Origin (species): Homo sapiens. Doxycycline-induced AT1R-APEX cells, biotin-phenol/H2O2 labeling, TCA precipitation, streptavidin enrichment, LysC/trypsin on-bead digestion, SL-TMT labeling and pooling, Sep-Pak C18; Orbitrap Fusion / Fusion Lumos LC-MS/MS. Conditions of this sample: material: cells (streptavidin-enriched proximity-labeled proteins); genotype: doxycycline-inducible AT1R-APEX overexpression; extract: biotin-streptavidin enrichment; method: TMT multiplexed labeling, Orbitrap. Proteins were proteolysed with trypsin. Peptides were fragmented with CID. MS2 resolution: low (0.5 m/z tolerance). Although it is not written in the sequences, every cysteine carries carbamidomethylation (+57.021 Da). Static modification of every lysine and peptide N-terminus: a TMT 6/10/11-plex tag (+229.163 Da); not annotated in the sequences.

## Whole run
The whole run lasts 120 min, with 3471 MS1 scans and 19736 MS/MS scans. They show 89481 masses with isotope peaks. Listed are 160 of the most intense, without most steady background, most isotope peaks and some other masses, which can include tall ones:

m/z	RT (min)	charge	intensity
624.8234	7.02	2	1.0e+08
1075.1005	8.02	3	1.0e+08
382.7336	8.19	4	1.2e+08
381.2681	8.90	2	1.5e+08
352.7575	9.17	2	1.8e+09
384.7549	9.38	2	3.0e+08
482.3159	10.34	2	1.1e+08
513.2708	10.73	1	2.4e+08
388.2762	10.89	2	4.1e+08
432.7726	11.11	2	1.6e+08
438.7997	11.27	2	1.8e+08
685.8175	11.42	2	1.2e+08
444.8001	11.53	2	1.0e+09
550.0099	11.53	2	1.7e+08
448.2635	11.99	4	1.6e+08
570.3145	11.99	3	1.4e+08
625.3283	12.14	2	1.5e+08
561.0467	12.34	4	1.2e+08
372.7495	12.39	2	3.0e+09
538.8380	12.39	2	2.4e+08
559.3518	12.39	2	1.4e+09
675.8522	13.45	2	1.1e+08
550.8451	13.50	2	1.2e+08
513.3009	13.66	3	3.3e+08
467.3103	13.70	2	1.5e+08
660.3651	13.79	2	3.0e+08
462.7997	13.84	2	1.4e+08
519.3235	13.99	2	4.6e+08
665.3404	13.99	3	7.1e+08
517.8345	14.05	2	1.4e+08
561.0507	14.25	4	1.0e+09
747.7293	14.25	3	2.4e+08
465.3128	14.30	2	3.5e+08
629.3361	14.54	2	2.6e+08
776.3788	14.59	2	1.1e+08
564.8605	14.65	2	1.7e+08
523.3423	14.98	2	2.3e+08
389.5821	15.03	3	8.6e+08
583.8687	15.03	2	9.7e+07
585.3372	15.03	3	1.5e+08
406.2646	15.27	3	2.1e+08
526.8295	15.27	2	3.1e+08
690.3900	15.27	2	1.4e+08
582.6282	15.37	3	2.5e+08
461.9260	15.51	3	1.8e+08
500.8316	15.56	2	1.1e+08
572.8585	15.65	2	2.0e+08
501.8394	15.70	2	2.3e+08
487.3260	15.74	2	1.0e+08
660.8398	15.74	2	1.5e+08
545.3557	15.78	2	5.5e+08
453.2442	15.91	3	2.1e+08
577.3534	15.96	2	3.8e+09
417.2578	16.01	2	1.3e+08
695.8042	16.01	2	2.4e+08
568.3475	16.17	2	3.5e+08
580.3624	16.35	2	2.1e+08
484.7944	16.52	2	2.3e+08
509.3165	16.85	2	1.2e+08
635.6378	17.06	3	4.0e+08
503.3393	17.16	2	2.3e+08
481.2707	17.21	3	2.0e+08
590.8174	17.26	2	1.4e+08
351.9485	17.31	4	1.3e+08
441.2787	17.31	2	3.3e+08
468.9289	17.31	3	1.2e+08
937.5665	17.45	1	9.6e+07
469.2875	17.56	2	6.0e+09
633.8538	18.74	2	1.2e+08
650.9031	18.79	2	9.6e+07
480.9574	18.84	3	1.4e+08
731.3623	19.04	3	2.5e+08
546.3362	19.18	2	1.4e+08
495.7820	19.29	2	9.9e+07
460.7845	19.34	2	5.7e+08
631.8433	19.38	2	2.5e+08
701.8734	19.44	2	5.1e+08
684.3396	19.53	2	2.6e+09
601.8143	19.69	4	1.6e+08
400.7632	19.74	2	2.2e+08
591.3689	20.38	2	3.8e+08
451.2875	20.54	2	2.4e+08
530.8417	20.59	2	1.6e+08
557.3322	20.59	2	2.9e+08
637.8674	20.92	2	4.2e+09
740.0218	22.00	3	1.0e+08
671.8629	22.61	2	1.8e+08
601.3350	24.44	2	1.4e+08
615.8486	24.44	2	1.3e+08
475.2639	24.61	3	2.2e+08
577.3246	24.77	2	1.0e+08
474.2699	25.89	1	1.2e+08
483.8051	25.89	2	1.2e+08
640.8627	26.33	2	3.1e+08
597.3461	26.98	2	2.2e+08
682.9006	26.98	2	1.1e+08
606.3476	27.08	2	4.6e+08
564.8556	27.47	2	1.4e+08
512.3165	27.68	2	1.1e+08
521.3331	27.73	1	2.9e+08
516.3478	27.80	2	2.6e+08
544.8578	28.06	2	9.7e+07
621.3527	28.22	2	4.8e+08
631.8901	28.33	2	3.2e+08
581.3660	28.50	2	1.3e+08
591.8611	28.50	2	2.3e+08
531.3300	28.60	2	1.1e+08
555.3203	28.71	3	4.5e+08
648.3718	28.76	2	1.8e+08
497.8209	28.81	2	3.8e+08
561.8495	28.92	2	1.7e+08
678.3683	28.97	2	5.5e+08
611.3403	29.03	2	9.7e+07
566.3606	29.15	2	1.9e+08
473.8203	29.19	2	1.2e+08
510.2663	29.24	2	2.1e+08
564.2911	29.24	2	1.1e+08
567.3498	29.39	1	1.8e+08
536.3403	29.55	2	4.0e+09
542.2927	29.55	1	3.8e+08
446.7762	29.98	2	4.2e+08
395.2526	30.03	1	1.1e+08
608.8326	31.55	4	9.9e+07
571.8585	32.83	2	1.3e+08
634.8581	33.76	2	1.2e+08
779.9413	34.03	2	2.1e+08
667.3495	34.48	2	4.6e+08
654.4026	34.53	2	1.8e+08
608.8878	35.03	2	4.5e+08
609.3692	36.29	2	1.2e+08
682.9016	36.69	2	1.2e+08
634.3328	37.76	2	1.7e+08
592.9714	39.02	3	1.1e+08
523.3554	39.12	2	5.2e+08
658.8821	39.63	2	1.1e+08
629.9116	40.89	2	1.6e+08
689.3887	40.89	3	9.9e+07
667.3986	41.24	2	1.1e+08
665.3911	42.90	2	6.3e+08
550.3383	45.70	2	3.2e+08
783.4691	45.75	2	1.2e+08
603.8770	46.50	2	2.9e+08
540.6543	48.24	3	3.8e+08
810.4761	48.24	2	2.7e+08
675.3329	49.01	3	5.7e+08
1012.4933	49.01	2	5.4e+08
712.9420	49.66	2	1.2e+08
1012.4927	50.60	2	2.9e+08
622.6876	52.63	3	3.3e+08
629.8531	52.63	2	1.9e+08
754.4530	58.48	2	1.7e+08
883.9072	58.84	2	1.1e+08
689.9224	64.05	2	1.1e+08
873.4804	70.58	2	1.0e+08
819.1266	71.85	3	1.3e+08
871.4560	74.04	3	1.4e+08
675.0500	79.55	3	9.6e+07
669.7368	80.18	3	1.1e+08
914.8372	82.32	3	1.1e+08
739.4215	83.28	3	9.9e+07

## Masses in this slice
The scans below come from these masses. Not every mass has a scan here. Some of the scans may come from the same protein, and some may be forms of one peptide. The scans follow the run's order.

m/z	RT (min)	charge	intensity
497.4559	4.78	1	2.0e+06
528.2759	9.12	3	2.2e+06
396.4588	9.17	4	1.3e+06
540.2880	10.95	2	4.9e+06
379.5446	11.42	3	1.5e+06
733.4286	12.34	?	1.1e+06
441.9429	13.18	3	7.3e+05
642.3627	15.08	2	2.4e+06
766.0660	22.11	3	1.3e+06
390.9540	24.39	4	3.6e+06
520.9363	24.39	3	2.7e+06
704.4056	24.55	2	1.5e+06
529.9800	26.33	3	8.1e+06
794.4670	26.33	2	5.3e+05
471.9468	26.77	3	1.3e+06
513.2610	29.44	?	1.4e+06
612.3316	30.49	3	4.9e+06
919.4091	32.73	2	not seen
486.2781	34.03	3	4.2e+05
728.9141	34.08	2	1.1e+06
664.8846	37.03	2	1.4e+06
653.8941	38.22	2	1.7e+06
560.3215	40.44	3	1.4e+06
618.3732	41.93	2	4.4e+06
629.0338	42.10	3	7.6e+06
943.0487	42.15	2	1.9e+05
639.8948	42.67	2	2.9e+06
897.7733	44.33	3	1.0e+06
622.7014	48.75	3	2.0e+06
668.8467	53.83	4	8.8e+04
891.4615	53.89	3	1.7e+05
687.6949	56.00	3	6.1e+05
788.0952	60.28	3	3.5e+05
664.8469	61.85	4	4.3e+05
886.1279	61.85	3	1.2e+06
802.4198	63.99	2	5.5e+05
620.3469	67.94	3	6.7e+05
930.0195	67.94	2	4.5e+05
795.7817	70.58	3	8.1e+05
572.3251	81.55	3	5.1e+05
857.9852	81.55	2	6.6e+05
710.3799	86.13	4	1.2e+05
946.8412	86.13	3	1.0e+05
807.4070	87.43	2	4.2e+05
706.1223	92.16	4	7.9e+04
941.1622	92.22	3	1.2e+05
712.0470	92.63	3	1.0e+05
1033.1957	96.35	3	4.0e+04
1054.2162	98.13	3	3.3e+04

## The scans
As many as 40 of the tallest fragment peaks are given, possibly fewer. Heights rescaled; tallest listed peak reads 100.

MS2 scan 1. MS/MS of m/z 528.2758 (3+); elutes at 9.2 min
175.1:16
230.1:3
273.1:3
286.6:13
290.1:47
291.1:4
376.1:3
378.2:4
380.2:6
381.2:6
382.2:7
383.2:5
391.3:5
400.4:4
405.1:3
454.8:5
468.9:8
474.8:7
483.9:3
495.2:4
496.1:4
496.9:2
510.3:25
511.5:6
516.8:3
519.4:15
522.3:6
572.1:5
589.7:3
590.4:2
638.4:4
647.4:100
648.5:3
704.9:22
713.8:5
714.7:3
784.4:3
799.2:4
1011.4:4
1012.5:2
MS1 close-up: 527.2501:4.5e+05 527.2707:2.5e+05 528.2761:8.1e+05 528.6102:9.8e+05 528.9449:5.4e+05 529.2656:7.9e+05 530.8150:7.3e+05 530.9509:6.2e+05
Sequence: RADVQHLEDDR (99%)
Peaks accounted for: 175.1: y1; 290.1: y2; 405.1: y3; 784.4: y6; 1011.4: y8; 572.1: b3; 286.6: b3²⁺; 400.4: b5²⁺; 468.9: b6²⁺; 704.9: b10²⁺; 273.1: y2-NH3; 647.4: b9²⁺ or y5; 1012.5: y8 isotope

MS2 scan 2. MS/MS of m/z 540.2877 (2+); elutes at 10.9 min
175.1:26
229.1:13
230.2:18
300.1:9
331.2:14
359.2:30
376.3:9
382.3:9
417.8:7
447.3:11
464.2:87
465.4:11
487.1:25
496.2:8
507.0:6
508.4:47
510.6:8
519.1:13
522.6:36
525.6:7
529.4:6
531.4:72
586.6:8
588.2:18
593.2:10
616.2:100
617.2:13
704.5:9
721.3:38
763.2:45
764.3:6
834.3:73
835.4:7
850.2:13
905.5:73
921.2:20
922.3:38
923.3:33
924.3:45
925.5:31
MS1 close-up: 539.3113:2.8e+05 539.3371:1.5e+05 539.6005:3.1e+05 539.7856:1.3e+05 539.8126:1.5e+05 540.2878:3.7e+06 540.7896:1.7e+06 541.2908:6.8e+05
Sequence: EQEFAAR (99%)
Peaks accounted for: 175.1: y1; 464.2: y4; 593.2: y5; 721.3: y6; 359.2: b1; 487.1: b2; 616.2: b3; 763.2: b4; 834.3: b5; 905.5: b6; 229.1: y2-NH3; 300.1: y3-NH3; 331.2: a1; 588.2: a3; 531.4: p-H2O²⁺; 617.2: b3 isotope; 764.3: b4 isotope; 835.4: b5 isotope

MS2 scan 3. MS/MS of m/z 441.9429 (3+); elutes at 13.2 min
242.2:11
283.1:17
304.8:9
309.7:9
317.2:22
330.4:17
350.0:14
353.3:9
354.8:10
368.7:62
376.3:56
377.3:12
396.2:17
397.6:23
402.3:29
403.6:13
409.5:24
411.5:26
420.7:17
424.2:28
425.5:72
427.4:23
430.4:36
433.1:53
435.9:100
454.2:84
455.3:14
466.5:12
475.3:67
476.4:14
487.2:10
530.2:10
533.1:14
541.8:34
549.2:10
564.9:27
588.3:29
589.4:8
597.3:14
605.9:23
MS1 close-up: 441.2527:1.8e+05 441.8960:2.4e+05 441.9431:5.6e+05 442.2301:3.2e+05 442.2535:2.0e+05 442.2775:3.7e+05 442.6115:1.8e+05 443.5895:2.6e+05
Sequence: SHPGQIVK (99%)
Peaks accounted for: 376.3: y1; 475.3: y2; 317.2: b1; 454.2: b2; 304.8: b4²⁺; 368.7: b5²⁺; 425.5: b6²⁺; 377.3: y1 isotope; 455.3: b2 isotope; 476.4: y2 isotope

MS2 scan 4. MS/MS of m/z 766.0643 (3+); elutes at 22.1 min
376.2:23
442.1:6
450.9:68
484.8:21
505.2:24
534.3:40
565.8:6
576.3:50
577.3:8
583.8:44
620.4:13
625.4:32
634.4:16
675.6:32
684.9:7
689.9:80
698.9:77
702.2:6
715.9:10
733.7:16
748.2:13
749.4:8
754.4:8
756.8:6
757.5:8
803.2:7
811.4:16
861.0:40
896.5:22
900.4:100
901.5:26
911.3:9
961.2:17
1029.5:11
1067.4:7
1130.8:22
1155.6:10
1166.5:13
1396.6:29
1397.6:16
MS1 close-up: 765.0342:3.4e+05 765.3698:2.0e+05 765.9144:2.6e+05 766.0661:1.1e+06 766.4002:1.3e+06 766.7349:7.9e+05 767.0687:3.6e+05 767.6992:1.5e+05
Sequence: GHEENGDVVTEPQVAEK (99%)
Peaks accounted for: 376.2: y1; 505.2: y2; 576.3: y3; 900.4: y6; 450.9: y6²⁺; 1029.5: y7; 565.8: y8²⁺; 484.8: b7²⁺; 1067.4: b8; 534.3: b8²⁺; 1166.5: b9; 583.8: b9²⁺; 634.4: b10²⁺; 1396.6: b11; 698.9: b11²⁺; 811.4: b13²⁺; 861.0: b14²⁺; 896.5: b15²⁺; 961.2: b16²⁺; 625.4: b10-H2O²⁺; 689.9: b11-H2O²⁺; 577.3: y3 isotope; 901.5: y6 isotope; 1397.6: b11 isotope

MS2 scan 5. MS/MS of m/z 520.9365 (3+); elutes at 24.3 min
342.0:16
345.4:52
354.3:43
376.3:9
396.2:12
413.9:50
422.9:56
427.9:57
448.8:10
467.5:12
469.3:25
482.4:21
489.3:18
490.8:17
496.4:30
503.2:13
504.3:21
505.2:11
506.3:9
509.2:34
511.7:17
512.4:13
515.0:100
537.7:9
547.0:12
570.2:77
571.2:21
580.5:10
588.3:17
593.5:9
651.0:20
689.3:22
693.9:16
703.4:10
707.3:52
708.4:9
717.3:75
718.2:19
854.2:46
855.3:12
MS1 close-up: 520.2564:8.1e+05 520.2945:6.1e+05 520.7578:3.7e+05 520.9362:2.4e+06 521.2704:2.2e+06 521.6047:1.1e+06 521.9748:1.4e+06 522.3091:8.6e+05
Sequence: VCVEHHTFFR (99%)
Peaks accounted for: 570.2: y4; 707.3: y5; 354.3: y5²⁺; 422.9: y6²⁺; 489.3: b2; 588.3: b3; 717.3: b4; 854.2: b5; 427.9: b5²⁺; 496.4: b6²⁺; 547.0: b7²⁺; 693.9: b9²⁺; 537.7: b7-H2O²⁺; 413.9: b8³⁺ or y6-H2O²⁺; 689.3: y5-H2O or a4; 515.0: p-H2O³⁺; 571.2: y4 isotope; 708.4: y5 isotope; 718.2: b4 isotope; 855.3: b5 isotope

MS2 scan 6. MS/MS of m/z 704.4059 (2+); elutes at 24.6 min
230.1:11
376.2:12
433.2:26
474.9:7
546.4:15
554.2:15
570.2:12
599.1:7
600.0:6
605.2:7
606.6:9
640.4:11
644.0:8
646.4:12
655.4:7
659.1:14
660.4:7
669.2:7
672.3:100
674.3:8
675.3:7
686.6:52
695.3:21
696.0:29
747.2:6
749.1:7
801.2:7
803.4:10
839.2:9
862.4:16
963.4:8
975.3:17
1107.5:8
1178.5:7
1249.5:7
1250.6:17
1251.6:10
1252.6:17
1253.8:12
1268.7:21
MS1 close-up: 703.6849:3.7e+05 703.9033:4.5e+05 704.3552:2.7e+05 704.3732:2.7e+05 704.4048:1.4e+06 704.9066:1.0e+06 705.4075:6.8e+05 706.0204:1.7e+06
Sequence: SQCGSLIGK (99%)
Peaks accounted for: 376.2: y1; 433.2: y2; 546.4: y3; 803.4: y6; 963.4: y7; 605.2: b3; 749.1: b5; 862.4: b6; 975.3: b7; 695.3: p-H2O²⁺

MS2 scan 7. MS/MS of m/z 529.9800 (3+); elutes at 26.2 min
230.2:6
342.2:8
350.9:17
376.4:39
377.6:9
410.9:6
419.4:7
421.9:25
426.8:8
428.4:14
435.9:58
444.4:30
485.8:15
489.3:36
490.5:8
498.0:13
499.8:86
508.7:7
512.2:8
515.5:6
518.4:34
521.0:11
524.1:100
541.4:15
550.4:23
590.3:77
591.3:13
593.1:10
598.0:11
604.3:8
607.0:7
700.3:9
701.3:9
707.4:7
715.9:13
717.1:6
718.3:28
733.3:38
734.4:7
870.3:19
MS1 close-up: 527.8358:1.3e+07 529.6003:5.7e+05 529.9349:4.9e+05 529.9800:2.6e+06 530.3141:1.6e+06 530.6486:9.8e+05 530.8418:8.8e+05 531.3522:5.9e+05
Sequence: VFQEHQTLK (99%)
Peaks accounted for: 376.4: y1; 489.3: y2; 590.3: y3; 718.3: y4; 428.4: y5²⁺; 604.3: b3; 733.3: b4; 870.3: b5; 435.9: b5²⁺; 499.8: b6²⁺; 550.4: b7²⁺; 607.0: b8²⁺; 701.3: y4-NH3; 426.8: b5-H2O²⁺; 541.4: b7-H2O²⁺; 598.0: b8-H2O²⁺; 524.1: p-H2O³⁺; 591.3: y3 isotope; 734.4: b4 isotope

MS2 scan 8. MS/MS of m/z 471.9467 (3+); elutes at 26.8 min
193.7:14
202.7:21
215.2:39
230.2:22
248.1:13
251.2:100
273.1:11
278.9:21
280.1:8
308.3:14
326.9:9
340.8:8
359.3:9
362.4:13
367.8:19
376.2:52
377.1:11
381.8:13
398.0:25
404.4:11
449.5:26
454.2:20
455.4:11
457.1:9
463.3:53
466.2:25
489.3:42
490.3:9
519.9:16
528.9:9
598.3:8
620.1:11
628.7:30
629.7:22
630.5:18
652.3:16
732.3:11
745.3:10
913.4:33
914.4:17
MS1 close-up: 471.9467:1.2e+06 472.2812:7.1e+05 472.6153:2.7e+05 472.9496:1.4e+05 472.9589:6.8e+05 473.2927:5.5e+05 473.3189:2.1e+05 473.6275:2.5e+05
Sequence: RN[Deamidated]NFYIK (90%) / RNN[Deamidated]FYIK (5%)
Peaks accounted for (top candidate): 376.2: y1; 489.3: y2; 652.3: y3; 326.9: y3²⁺; 913.4: y5; 457.1: y5²⁺; 193.7: b1²⁺; 251.2: b2²⁺; 308.3: b3²⁺; 381.8: b4²⁺; 463.3: b5²⁺; 519.9: b6²⁺; 359.3: y1-NH3; 598.3: b3-NH3; 454.2: b5-H2O²⁺; 466.2: p-H2O³⁺; 377.1: y1 isotope; 490.3: y2 isotope; 914.4: y5 isotope

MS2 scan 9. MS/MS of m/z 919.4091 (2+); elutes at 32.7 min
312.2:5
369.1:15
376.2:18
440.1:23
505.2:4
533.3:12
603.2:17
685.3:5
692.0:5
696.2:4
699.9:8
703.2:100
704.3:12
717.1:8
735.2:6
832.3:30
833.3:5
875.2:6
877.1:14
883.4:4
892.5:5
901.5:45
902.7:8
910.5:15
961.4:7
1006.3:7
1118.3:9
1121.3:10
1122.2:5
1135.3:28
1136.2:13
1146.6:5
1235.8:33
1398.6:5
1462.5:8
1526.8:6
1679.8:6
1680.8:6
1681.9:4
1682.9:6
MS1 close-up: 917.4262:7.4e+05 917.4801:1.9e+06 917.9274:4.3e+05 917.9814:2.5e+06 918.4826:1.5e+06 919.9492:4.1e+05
Sequence: unknown

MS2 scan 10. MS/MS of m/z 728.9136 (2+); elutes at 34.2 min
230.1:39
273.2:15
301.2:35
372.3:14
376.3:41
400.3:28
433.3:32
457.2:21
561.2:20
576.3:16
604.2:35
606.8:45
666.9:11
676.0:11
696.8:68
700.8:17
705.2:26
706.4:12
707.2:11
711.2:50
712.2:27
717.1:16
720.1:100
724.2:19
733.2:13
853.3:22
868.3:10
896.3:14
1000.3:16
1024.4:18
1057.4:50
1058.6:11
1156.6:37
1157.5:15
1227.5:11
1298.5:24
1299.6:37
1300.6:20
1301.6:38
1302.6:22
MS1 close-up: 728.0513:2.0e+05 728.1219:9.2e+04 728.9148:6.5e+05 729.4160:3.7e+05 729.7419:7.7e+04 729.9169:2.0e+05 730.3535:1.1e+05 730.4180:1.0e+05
Sequence: AVGFEYQGK (99%)
Peaks accounted for: 376.3: y1; 433.3: y2; 561.2: y3; 724.2: y4; 853.3: y5; 1000.3: y6; 1057.4: y7; 1156.6: y8; 301.2: b1; 400.3: b2; 457.2: b3; 604.2: b4; 733.2: b5; 896.3: b6; 1024.4: b7; 273.2: a1; 372.3: a2; 576.3: a4; 720.1: p-H2O²⁺; 1058.6: y7 isotope; 1157.5: y8 isotope

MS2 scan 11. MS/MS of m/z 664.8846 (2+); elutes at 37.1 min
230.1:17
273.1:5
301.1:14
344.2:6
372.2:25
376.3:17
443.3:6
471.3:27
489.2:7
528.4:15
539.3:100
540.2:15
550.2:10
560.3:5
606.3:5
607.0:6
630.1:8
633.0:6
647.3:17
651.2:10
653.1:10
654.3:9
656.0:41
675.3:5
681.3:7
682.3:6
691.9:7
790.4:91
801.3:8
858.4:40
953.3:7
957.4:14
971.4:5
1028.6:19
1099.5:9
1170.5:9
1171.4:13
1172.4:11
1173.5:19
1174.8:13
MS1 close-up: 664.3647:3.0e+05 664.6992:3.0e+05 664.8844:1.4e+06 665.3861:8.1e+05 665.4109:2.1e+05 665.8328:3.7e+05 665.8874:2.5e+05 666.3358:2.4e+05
Sequence: AAVGFDYK (99%)
Peaks accounted for: 376.3: y1; 539.3: y2; 654.3: y3; 801.3: y4; 858.4: y5; 957.4: y6; 1028.6: y7; 301.1: b1; 372.2: b2; 471.3: b3; 528.4: b4; 675.3: b5; 790.4: b6; 273.1: a1; 344.2: a2; 443.3: a3; 656.0: p-H2O²⁺; 540.2: y2 isotope

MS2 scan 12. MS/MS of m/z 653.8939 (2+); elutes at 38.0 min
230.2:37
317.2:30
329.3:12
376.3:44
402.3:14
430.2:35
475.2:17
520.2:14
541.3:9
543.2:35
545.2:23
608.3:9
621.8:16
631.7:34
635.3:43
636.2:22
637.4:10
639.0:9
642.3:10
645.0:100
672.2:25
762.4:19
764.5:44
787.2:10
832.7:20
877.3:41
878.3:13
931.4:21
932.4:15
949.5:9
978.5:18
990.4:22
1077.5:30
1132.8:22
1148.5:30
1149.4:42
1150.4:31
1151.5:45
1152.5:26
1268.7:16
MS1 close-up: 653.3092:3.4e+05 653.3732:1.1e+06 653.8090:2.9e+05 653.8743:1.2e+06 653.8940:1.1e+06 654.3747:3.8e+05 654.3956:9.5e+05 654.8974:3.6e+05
Sequence: SIIECVK (99%)
Peaks accounted for: 376.3: y1; 475.2: y2; 635.3: y3; 764.5: y4; 877.3: y5; 990.4: y6; 317.2: b1; 430.2: b2; 543.2: b3; 672.2: b4; 931.4: b6; 402.3: a2; 645.0: p-H2O²⁺; 636.2: y3 isotope; 878.3: y5 isotope; 932.4: b6 isotope

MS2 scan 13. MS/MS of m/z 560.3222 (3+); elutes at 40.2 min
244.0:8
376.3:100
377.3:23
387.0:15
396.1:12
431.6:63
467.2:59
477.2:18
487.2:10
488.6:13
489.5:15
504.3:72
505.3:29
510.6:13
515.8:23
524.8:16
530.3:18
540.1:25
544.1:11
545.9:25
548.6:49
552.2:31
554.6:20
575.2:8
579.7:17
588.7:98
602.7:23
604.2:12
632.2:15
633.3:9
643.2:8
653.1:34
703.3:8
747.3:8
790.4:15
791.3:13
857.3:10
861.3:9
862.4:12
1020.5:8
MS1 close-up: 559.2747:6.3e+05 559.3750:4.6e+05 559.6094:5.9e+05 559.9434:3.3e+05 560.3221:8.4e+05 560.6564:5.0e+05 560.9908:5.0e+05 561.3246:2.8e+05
Sequence: FQVSVAADGAQK (99%)
Peaks accounted for: 376.3: y1; 504.3: y2; 575.2: y3; 747.3: y5; 604.2: b3; 790.4: b5; 431.6: b6²⁺; 467.2: b7²⁺; 588.7: b10²⁺; 477.2: a2; 487.2: b2-H2O or y2-NH3; 554.6: p-H2O³⁺

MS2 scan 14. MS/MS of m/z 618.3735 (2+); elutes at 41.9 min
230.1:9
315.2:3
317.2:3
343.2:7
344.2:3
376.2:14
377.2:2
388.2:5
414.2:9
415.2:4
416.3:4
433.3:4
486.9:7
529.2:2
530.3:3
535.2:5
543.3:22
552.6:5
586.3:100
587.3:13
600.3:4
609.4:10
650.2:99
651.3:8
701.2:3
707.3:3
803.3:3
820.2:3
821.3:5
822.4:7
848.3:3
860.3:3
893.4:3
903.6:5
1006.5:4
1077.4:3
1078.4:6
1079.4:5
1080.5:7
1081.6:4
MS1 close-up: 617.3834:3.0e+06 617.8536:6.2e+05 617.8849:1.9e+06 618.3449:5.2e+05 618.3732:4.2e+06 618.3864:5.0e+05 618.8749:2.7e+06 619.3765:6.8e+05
Sequence: SAFDPLK (98%)
Peaks accounted for: 376.2: y1; 586.3: y3; 317.2: b1; 388.2: b2; 535.2: b3; 650.2: b4; 860.3: b6; 609.4: p-H2O²⁺; 377.2: y1 isotope; 587.3: y3 isotope; 651.3: b4 isotope

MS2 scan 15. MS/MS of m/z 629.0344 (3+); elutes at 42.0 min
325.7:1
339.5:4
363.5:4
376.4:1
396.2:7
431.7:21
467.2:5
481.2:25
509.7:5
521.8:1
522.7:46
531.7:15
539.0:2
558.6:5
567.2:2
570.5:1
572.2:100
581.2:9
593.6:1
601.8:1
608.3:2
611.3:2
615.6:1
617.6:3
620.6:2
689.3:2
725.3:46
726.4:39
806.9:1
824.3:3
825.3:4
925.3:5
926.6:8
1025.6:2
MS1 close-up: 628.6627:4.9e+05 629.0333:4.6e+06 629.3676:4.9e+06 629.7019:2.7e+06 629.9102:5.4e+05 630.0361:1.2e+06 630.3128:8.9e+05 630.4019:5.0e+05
Sequence: AAHPALAVTVPGPAEVR (99%)
Peaks accounted for: 725.3: y7; 824.3: y8; 925.3: y9; 431.7: b7²⁺; 531.7: b9²⁺; 581.2: b10²⁺; 611.3: y6-NH3; 481.2: a3 or b8²⁺; 572.2: b10-H2O²⁺ or b10-NH3²⁺

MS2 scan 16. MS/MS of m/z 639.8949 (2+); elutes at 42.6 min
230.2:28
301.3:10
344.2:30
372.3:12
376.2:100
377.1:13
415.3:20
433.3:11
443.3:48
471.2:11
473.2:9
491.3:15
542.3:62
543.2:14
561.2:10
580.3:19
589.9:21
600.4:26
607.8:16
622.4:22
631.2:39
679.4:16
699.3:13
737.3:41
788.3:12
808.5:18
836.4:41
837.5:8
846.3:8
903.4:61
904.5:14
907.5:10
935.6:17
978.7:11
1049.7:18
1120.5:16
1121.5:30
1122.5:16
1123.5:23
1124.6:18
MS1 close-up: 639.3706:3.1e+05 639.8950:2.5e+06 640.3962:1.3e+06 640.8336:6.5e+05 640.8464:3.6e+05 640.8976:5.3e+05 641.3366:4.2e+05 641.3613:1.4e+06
Sequence: AAVEVFGK (99%)
Peaks accounted for: 376.2: y1; 433.3: y2; 580.3: y3; 679.4: y4; 808.5: y5; 907.5: y6; 978.7: y7; 301.3: b1; 372.3: b2; 471.2: b3; 600.4: b4; 699.3: b5; 903.4: b7; 415.3: y2-H2O; 344.2: a2; 443.3: a3; 631.2: p-H2O²⁺; 377.1: y1 isotope; 904.5: b7 isotope

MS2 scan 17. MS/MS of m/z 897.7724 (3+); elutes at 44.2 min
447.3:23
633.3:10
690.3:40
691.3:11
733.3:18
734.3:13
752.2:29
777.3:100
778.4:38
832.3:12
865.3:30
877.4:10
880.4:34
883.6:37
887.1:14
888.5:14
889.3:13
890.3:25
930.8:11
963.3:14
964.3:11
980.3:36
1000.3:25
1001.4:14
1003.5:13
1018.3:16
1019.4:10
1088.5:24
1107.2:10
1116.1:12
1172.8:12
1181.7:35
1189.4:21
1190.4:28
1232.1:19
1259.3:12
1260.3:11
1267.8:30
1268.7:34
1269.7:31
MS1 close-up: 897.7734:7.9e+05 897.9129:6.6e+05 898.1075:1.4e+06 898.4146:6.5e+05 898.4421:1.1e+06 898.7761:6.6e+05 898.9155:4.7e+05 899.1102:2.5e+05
Sequence: TWSEVSYTYRPETQGQSWTR (90%)
Peaks accounted for: 963.3: y8; 1189.4: y10; 887.1: y14²⁺; 930.8: y15²⁺; 980.3: y16²⁺; 1088.5: y18²⁺; 733.3: b4; 832.3: b5; 752.2: b10²⁺; 865.3: b12²⁺; 1259.3: b19²⁺

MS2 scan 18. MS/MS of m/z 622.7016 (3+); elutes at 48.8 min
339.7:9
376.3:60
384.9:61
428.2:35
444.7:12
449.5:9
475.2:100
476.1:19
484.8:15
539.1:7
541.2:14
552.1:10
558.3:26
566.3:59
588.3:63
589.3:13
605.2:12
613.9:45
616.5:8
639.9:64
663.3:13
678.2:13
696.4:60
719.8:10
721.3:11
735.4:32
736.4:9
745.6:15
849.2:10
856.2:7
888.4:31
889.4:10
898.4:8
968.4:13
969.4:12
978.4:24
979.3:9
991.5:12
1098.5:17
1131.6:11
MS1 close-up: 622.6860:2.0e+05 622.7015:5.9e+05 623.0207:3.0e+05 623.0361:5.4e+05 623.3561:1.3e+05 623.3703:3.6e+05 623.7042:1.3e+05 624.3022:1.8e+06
Sequence: RVPADEAYFIVK (99%)
Peaks accounted for: 376.3: y1; 475.2: y2; 588.3: y3; 735.4: y4; 898.4: y5; 1098.5: y7; 384.9: b5²⁺; 968.4: b7; 484.8: b7²⁺; 1131.6: b8; 566.3: b8²⁺; 639.9: b9²⁺; 696.4: b10²⁺; 745.6: b11²⁺; 449.5: b6²⁺ or y5²⁺; 541.2: y7-NH3²⁺ or y7-H2O²⁺; 616.5: p-H2O³⁺; 476.1: y2 isotope; 589.3: y3 isotope; 736.4: y4 isotope

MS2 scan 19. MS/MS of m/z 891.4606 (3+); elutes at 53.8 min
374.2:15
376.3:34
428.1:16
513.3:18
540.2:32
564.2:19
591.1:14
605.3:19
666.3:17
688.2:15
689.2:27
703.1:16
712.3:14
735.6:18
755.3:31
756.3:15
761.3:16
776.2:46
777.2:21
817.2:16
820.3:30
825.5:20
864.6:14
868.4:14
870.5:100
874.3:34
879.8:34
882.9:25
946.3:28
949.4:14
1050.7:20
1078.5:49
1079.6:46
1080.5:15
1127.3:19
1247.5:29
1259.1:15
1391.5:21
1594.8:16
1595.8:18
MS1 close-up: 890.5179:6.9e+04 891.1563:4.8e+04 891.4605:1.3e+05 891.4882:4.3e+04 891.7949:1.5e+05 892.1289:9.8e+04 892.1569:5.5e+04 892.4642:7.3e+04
Sequence: QLM[Oxidation]ASPSQDMEMPLINQHK (98%)
Peaks accounted for: 376.3: y1; 513.3: y2; 755.3: y4; 868.4: y5; 1078.5: y7; 540.2: y7²⁺; 605.3: y8²⁺; 735.6: y10²⁺; 949.4: y14²⁺; 689.2: b4; 776.2: b5; 756.3: y4 isotope; 777.2: b5 isotope

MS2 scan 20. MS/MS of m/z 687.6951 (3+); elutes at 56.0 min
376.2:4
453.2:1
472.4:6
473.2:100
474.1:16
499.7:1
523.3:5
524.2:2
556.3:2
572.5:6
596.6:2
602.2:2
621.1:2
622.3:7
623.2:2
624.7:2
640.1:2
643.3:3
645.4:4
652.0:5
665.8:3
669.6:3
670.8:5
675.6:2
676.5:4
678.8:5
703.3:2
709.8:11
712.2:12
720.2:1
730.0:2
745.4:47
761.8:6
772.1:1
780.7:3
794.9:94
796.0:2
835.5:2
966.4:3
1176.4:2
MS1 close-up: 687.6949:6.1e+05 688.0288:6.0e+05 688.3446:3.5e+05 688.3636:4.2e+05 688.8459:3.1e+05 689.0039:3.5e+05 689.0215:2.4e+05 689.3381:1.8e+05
Sequence: unknown

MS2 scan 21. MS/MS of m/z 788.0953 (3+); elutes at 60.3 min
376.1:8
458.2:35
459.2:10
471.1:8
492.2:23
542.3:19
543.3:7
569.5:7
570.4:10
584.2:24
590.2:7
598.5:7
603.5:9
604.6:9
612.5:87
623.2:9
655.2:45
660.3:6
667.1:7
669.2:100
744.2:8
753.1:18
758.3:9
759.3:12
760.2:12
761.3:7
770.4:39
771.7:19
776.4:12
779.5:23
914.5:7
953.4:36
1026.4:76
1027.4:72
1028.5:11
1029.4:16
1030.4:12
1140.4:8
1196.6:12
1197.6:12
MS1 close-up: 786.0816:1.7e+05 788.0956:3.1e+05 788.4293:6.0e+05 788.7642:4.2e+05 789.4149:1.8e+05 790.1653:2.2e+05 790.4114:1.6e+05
Sequence: QLAPFQDHGLPAVSVDSPVR (99%)
Peaks accounted for: 458.2: y4; 759.3: y7; 1026.4: y10; 570.4: y11²⁺; 1196.6: y12; 598.5: y12²⁺; 667.1: y13²⁺; 471.1: b2; 542.3: b3; 914.5: b6; 1029.4: b7; 612.5: b9²⁺; 753.1: b12²⁺; 953.4: b16²⁺; 758.3: a5; 669.2: y19³⁺ or b10²⁺; 459.2: y4 isotope; 543.3: b3 isotope; 1030.4: b7 isotope

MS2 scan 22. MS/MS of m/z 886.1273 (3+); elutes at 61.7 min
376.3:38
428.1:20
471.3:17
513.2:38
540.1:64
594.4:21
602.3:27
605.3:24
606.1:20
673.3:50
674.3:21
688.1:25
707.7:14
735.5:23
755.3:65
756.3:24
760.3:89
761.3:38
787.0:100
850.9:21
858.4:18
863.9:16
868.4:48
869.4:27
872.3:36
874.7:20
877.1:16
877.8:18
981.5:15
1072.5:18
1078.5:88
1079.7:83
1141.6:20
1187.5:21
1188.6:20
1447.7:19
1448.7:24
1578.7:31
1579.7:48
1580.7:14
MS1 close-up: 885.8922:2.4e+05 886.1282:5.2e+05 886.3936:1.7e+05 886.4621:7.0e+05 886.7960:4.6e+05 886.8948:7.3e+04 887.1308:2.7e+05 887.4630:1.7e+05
Relative to scan 19, this peptide measures about 16.00 Da lighter. Shared peaks include that scan's y1, y2, y4, y5, y7, y7²⁺, y8²⁺ and y10²⁺. Moved by the same mass: scan 19's b4 to 673.3, b5 to 760.3.
Sequence: QLMASPSQDMEMPLINQHK (99%)
Peaks accounted for: 376.3: y1; 513.2: y2; 755.3: y4; 868.4: y5; 981.5: y6; 1078.5: y7; 540.1: y7²⁺; 605.3: y8²⁺; 735.5: y10²⁺; 471.3: b2; 602.3: b3; 673.3: b4; 760.3: b5; 1187.5: b9; 594.4: b9²⁺; 1578.7: b12; 1072.5: b8 or b17²⁺; 674.3: b4 isotope; 756.3: y4 isotope; 761.3: b5 isotope; 869.4: y5 isotope

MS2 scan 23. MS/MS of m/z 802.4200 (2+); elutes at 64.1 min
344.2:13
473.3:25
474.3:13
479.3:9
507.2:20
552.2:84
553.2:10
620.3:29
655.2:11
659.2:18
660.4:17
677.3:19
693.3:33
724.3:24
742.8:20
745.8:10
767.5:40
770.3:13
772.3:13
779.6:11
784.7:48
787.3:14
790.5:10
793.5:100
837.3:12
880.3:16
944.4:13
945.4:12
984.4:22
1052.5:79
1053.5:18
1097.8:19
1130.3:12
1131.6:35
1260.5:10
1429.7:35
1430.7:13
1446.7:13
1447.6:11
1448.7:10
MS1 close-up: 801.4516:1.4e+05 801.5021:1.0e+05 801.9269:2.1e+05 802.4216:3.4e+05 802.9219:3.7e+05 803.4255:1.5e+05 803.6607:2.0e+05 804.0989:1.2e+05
Sequence: NYLFLGDYVDR (99%)
Peaks accounted for: 552.2: y4; 724.3: y6; 837.3: y7; 984.4: y8; 1260.5: y10; 344.2: b1; 507.2: b2; 620.3: b3; 767.5: b4; 880.3: b5; 1052.5: b7; 1429.7: b10; 479.3: a2; 793.5: p-H2O²⁺; 553.2: y4 isotope; 1053.5: b7 isotope; 1430.7: b10 isotope

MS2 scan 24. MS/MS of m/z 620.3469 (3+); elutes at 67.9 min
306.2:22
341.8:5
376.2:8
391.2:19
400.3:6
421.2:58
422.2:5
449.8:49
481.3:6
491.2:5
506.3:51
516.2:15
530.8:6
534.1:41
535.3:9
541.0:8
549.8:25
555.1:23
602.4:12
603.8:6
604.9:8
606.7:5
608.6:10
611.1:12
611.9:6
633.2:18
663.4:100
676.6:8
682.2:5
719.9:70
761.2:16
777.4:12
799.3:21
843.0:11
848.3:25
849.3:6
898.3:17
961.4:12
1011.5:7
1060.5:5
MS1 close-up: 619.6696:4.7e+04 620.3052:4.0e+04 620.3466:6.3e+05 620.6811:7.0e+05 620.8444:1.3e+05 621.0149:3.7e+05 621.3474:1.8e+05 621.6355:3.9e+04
Sequence: ASQPSVVISQVIDMR (99%)
Peaks accounted for: 306.2: y2; 421.2: y3; 534.1: y4; 633.2: y5; 761.2: y6; 848.3: y7; 961.4: y8; 481.3: y8²⁺; 1060.5: y9; 530.8: y9²⁺; 516.2: b3; 799.3: b6; 898.3: b7; 449.8: b7²⁺; 1011.5: b8; 506.3: b8²⁺; 549.8: b9²⁺; 663.4: b11²⁺; 719.9: b12²⁺; 777.4: b13²⁺; 843.0: b14²⁺; 682.2: b5-H2O; 604.9: b10-H2O²⁺; 422.2: y3 isotope; 535.3: y4 isotope; 849.3: y7 isotope

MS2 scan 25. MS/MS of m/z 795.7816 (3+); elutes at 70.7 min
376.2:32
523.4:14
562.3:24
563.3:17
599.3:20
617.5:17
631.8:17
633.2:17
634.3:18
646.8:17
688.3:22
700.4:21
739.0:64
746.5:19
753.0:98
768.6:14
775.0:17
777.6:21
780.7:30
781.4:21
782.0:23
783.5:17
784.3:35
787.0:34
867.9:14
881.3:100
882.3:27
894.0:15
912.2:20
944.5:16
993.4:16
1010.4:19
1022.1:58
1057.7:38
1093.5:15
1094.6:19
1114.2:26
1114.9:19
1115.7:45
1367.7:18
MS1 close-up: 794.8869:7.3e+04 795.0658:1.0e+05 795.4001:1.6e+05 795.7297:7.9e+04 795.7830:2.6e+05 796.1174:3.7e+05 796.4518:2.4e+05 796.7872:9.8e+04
Sequence: unassigned

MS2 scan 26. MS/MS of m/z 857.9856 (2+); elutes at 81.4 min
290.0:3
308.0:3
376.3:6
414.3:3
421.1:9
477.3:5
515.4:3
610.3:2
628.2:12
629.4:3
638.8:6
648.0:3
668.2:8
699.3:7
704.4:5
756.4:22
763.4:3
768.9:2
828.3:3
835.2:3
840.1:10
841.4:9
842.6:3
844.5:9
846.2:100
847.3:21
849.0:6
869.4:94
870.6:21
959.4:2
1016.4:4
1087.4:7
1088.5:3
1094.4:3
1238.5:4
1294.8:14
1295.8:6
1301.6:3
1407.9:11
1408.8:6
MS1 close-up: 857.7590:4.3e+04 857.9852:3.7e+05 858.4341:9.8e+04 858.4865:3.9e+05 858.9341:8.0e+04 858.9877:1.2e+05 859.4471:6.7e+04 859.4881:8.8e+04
Sequence: AITIAGIPQSIIEC (99%)
Peaks accounted for: 308.0: y2; 421.1: y3; 846.2: y7; 959.4: y8; 1016.4: y9; 1087.4: y10; 1301.6: y12; 414.3: b2; 515.4: b3; 628.2: b4; 699.3: b5; 756.4: b6; 869.4: b7; 1094.4: b9; 1294.8: b11; 1407.9: b12; 290.0: y2-H2O; 828.3: y7-H2O; 610.3: b4-H2O; 849.0: p-H2O²⁺; 847.3: y7 isotope; 870.6: b7 isotope; 1088.5: y10 isotope; 1295.8: b11 isotope; 1408.8: b12 isotope

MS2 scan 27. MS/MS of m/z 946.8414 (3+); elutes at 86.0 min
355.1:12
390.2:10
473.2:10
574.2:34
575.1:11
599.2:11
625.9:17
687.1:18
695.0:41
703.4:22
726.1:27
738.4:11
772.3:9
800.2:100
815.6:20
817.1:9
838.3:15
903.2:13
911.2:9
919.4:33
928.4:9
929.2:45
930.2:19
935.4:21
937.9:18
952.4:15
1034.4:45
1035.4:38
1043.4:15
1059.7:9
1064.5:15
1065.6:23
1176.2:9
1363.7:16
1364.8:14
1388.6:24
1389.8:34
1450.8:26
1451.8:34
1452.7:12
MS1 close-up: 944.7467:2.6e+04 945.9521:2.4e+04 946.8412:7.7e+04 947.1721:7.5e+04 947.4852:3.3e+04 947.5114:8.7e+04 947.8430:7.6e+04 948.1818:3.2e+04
Sequence: YMNSLLIGELSPEQPSFEPTK (90%)
Peaks accounted for: 574.2: y3; 703.4: y4; 1034.4: y7; 1388.6: y10; 695.0: y10²⁺; 738.4: y11²⁺; 838.3: b5; 1064.5: b7; 625.9: b9²⁺; 1363.7: b10; 1450.8: b11; 726.1: b11²⁺; 903.2: b14²⁺; 919.4: y6-H2O; 935.4: y15-H2O²⁺; 1059.7: b17-H2O²⁺; 575.1: y3 isotope; 1364.8: b10 isotope

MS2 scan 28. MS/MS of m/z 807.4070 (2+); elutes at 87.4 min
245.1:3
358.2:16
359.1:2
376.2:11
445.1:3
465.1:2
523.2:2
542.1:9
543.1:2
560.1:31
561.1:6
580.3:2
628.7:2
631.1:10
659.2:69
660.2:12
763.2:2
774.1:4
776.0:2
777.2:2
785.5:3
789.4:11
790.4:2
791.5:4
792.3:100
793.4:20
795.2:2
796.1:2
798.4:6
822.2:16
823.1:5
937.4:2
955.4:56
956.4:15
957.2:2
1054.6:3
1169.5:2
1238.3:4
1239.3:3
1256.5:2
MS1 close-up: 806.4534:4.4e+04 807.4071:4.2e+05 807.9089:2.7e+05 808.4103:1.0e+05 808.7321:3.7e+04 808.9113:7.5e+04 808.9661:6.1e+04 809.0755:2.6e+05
Sequence: none found

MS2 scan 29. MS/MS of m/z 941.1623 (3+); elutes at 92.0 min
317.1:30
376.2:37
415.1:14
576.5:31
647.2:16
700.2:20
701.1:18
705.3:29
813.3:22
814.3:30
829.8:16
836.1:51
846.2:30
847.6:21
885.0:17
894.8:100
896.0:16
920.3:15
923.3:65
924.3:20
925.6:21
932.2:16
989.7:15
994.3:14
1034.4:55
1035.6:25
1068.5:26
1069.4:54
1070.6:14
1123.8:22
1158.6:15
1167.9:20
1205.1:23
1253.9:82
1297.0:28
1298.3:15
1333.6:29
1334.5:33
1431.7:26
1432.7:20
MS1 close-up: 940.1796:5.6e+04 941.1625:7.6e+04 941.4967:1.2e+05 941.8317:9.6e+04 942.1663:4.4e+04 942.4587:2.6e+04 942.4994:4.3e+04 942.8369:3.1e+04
Sequence: SPPYTAFLGNLPYDVTEESIK with a sodium ion in place of a proton (+21.982 Da); the site is not settled (90%)
Peaks accounted for: 376.2: y1; 576.5: y3; 705.3: y4; 1034.4: y7; 1334.5: y9; 1431.7: y10; 829.8: y12²⁺; 1205.1: y19²⁺; 317.1: b1; 846.2: b6; 894.8: b14²⁺; 994.3: b16²⁺; 1123.8: b18²⁺; 1035.6: y7 isotope; 1432.7: y10 isotope

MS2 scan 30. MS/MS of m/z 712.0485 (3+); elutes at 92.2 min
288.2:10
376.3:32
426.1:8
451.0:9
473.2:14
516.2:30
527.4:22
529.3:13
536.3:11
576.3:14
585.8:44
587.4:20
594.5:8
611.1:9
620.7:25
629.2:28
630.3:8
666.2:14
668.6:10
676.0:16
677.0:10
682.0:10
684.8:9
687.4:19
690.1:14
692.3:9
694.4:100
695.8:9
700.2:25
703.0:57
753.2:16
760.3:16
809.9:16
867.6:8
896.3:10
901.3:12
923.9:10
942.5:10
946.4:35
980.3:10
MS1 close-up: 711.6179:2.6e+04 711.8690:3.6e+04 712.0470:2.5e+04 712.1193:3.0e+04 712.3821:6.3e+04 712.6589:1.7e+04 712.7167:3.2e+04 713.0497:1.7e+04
Sequence: TGSTPEVSTVDAMLDLIR (90%)
Peaks accounted for: 288.2: y2; 516.2: y4; 629.2: y5; 760.3: y6; 946.4: y8; 576.3: b4; 901.3: b7; 753.2: b13²⁺; 809.9: b14²⁺; 867.6: b15²⁺; 923.9: b16²⁺; 980.3: b17²⁺; 536.3: b9-H2O²⁺; 585.8: b10-H2O²⁺; 630.3: y5 isotope

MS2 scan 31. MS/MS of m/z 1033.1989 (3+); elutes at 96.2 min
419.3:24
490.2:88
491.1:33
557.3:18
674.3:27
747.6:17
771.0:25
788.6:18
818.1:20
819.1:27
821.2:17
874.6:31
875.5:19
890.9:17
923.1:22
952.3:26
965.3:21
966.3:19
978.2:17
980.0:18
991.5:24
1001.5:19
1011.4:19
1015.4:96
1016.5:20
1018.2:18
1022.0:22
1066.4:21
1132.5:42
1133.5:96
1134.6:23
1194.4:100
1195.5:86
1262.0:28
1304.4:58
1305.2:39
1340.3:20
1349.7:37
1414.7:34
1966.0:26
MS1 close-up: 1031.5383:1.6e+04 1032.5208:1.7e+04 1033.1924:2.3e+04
Sequence: NQFQAFTQ[Deamidated]PATDGLSEPDVFAIAPFR (55%) / NQFQAFTQPATDGLSEPDVFAIAPFR at M+1 (30%)
Peaks accounted for (top candidate): 419.3: y3; 490.2: y4; 674.3: y6; 821.2: y7; 1132.5: y10; 952.3: y18²⁺; 965.3: b6; 1066.4: b7; 819.1: b13²⁺; 1966.0: b16; 1304.4: b22²⁺; 1340.3: b23²⁺; 491.1: y4 isotope

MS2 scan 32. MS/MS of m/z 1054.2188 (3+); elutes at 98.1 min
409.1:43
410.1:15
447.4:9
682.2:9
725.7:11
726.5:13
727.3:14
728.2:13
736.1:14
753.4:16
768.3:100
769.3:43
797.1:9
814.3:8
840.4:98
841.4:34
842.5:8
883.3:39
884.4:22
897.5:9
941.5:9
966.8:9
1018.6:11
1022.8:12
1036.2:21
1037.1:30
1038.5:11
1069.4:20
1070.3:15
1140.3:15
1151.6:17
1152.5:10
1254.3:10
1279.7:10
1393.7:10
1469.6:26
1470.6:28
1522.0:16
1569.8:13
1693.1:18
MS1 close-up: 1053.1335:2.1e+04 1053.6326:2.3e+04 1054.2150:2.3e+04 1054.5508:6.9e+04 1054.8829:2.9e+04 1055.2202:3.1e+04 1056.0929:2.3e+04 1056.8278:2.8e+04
Sequence: LPDTALPTLQNGAAVTDLAWDPFDPHR (99%)
Peaks accounted for: 409.1: y3; 768.3: y6; 883.3: y7; 1069.4: y8; 1140.3: y9; 1469.6: y12; 941.5: y17²⁺; 727.3: b5; 840.4: b6; 1038.5: b8; 1151.6: b9; 1279.7: b10; 1393.7: b11; 797.1: b14²⁺; 897.5: b16²⁺; 410.1: y3 isotope; 769.3: y6 isotope; 841.4: b6 isotope; 1070.3: y8 isotope; 1152.5: b9 isotope; 1470.6: y12 isotope

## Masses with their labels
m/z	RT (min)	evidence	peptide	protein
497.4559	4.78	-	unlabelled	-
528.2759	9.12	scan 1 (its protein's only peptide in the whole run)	RADVQHLEDDR	CEP55 (rests on one peptide)
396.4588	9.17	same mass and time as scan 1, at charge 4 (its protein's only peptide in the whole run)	RADVQHLEDDR	CEP55 (rests on one peptide)
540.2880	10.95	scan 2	EQEFAAR	EPB41L3
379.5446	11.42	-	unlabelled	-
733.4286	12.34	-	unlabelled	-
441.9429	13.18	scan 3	SHPGQIVK	DNAJA1
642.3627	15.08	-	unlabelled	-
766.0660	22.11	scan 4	GHEENGDVVTEPQVAEK	ABCF2
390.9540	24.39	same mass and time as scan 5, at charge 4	VCVEHHTFFR	EPB41L3 (or a close relative)
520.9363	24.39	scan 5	VCVEHHTFFR	EPB41L3 (or a close relative)
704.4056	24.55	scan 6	SQCGSLIGK	PCBP2 (or a close relative)
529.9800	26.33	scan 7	VFQEHQTLK	CTTN
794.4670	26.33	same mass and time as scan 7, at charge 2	VFQEHQTLK	CTTN
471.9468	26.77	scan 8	RN[Deamidated]NFYIK (site uncertain)	EPB41L3
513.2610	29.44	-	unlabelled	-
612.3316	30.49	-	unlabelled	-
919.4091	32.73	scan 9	unlabelled	-
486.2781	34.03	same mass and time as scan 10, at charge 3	AVGFEYQGK	CTTN
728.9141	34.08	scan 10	AVGFEYQGK	CTTN
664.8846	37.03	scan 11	AAVGFDYK	CTTN
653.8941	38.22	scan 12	SIIECVK	PCBP2
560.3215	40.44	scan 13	FQVSVAADGAQK	WNK1
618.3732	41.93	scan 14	SAFDPLK	TFG
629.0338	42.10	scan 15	AAHPALAVTVPGPAEVR	USP6NL
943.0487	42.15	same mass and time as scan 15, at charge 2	AAHPALAVTVPGPAEVR	USP6NL
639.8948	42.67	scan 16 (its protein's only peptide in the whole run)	AAVEVFGK	HAUS7 (rests on one peptide)
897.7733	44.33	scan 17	TWSEVSYTYRPETQGQSWTR	USP6NL
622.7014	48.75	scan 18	RVPADEAYFIVK	FARP2
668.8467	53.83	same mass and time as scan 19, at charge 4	QLM[Oxidation]ASPSQDMEMPLINQHK	ROR2
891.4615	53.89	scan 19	QLM[Oxidation]ASPSQDMEMPLINQHK	ROR2
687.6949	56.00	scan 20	unlabelled	-
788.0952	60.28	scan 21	QLAPFQDHGLPAVSVDSPVR	USP6NL
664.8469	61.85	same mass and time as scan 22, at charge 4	QLMASPSQDMEMPLINQHK	ROR2
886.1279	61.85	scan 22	QLMASPSQDMEMPLINQHK	ROR2
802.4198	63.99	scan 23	NYLFLGDYVDR	PPP1CA (or a close relative)
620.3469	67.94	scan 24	ASQPSVVISQVIDMR	CDC42BPA
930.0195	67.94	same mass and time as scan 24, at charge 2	ASQPSVVISQVIDMR	CDC42BPA
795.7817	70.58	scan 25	unlabelled	-
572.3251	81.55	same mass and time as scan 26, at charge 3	AITIAGIPQSIIEC	PCBP2
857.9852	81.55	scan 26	AITIAGIPQSIIEC	PCBP2
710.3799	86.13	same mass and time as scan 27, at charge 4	YMNSLLIGELSPEQPSFEPTK	FADS1
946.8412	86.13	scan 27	YMNSLLIGELSPEQPSFEPTK	FADS1
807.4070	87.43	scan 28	unlabelled	-
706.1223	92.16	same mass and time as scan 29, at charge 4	SPPYTAFLGNLPYDVTEESIK plus a sodium ion in place of a proton (+21.982 Da), site not determined	EIF4B
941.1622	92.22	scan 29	SPPYTAFLGNLPYDVTEESIK + a sodium ion in place of a proton (+21.982 Da) (site open)	EIF4B
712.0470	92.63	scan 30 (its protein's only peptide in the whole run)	TGSTPEVSTVDAMLDLIR	SLC1A1 (rests on one peptide)
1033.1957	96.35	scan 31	NQFQAFTQ[Deamidated]PATDGLSEPDVFAIAPFR (uncertain)	Uncharacterized protein FLJ45252 (Q6ZSR9)
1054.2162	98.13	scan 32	LPDTALPTLQNGAAVTDLAWDPFDPHR	CORO7

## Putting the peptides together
- Scans 2, 5 and 8: 3 peptides of Band 4.1-like protein 3 (EPB41L3, Q9Y2J2). These scans cover residues 66-72, 344-350 and 379-388 of its 1087 residues. 1 of the peptides could also come from a close relative.
- Scans 6, 12 and 26: 3 peptides of Poly(rC)-binding protein 2 (PCBP2, Q15366). These scans cover residues 107-115 and 145-160 of its 365 residues. 1 of the peptides could also come from a close relative.
- Scans 7, 10 and 11: 3 peptides of Src substrate cortactin (CTTN, Q14247). These scans cover residues 62-70, 136-144 and 283-290 of its 550 residues.
- Scans 15, 17 and 21: 3 peptides of USP6 N-terminal-like protein (USP6NL, Q92738). These scans cover residues 510-526, 735-754 and 768-787 of its 828 residues.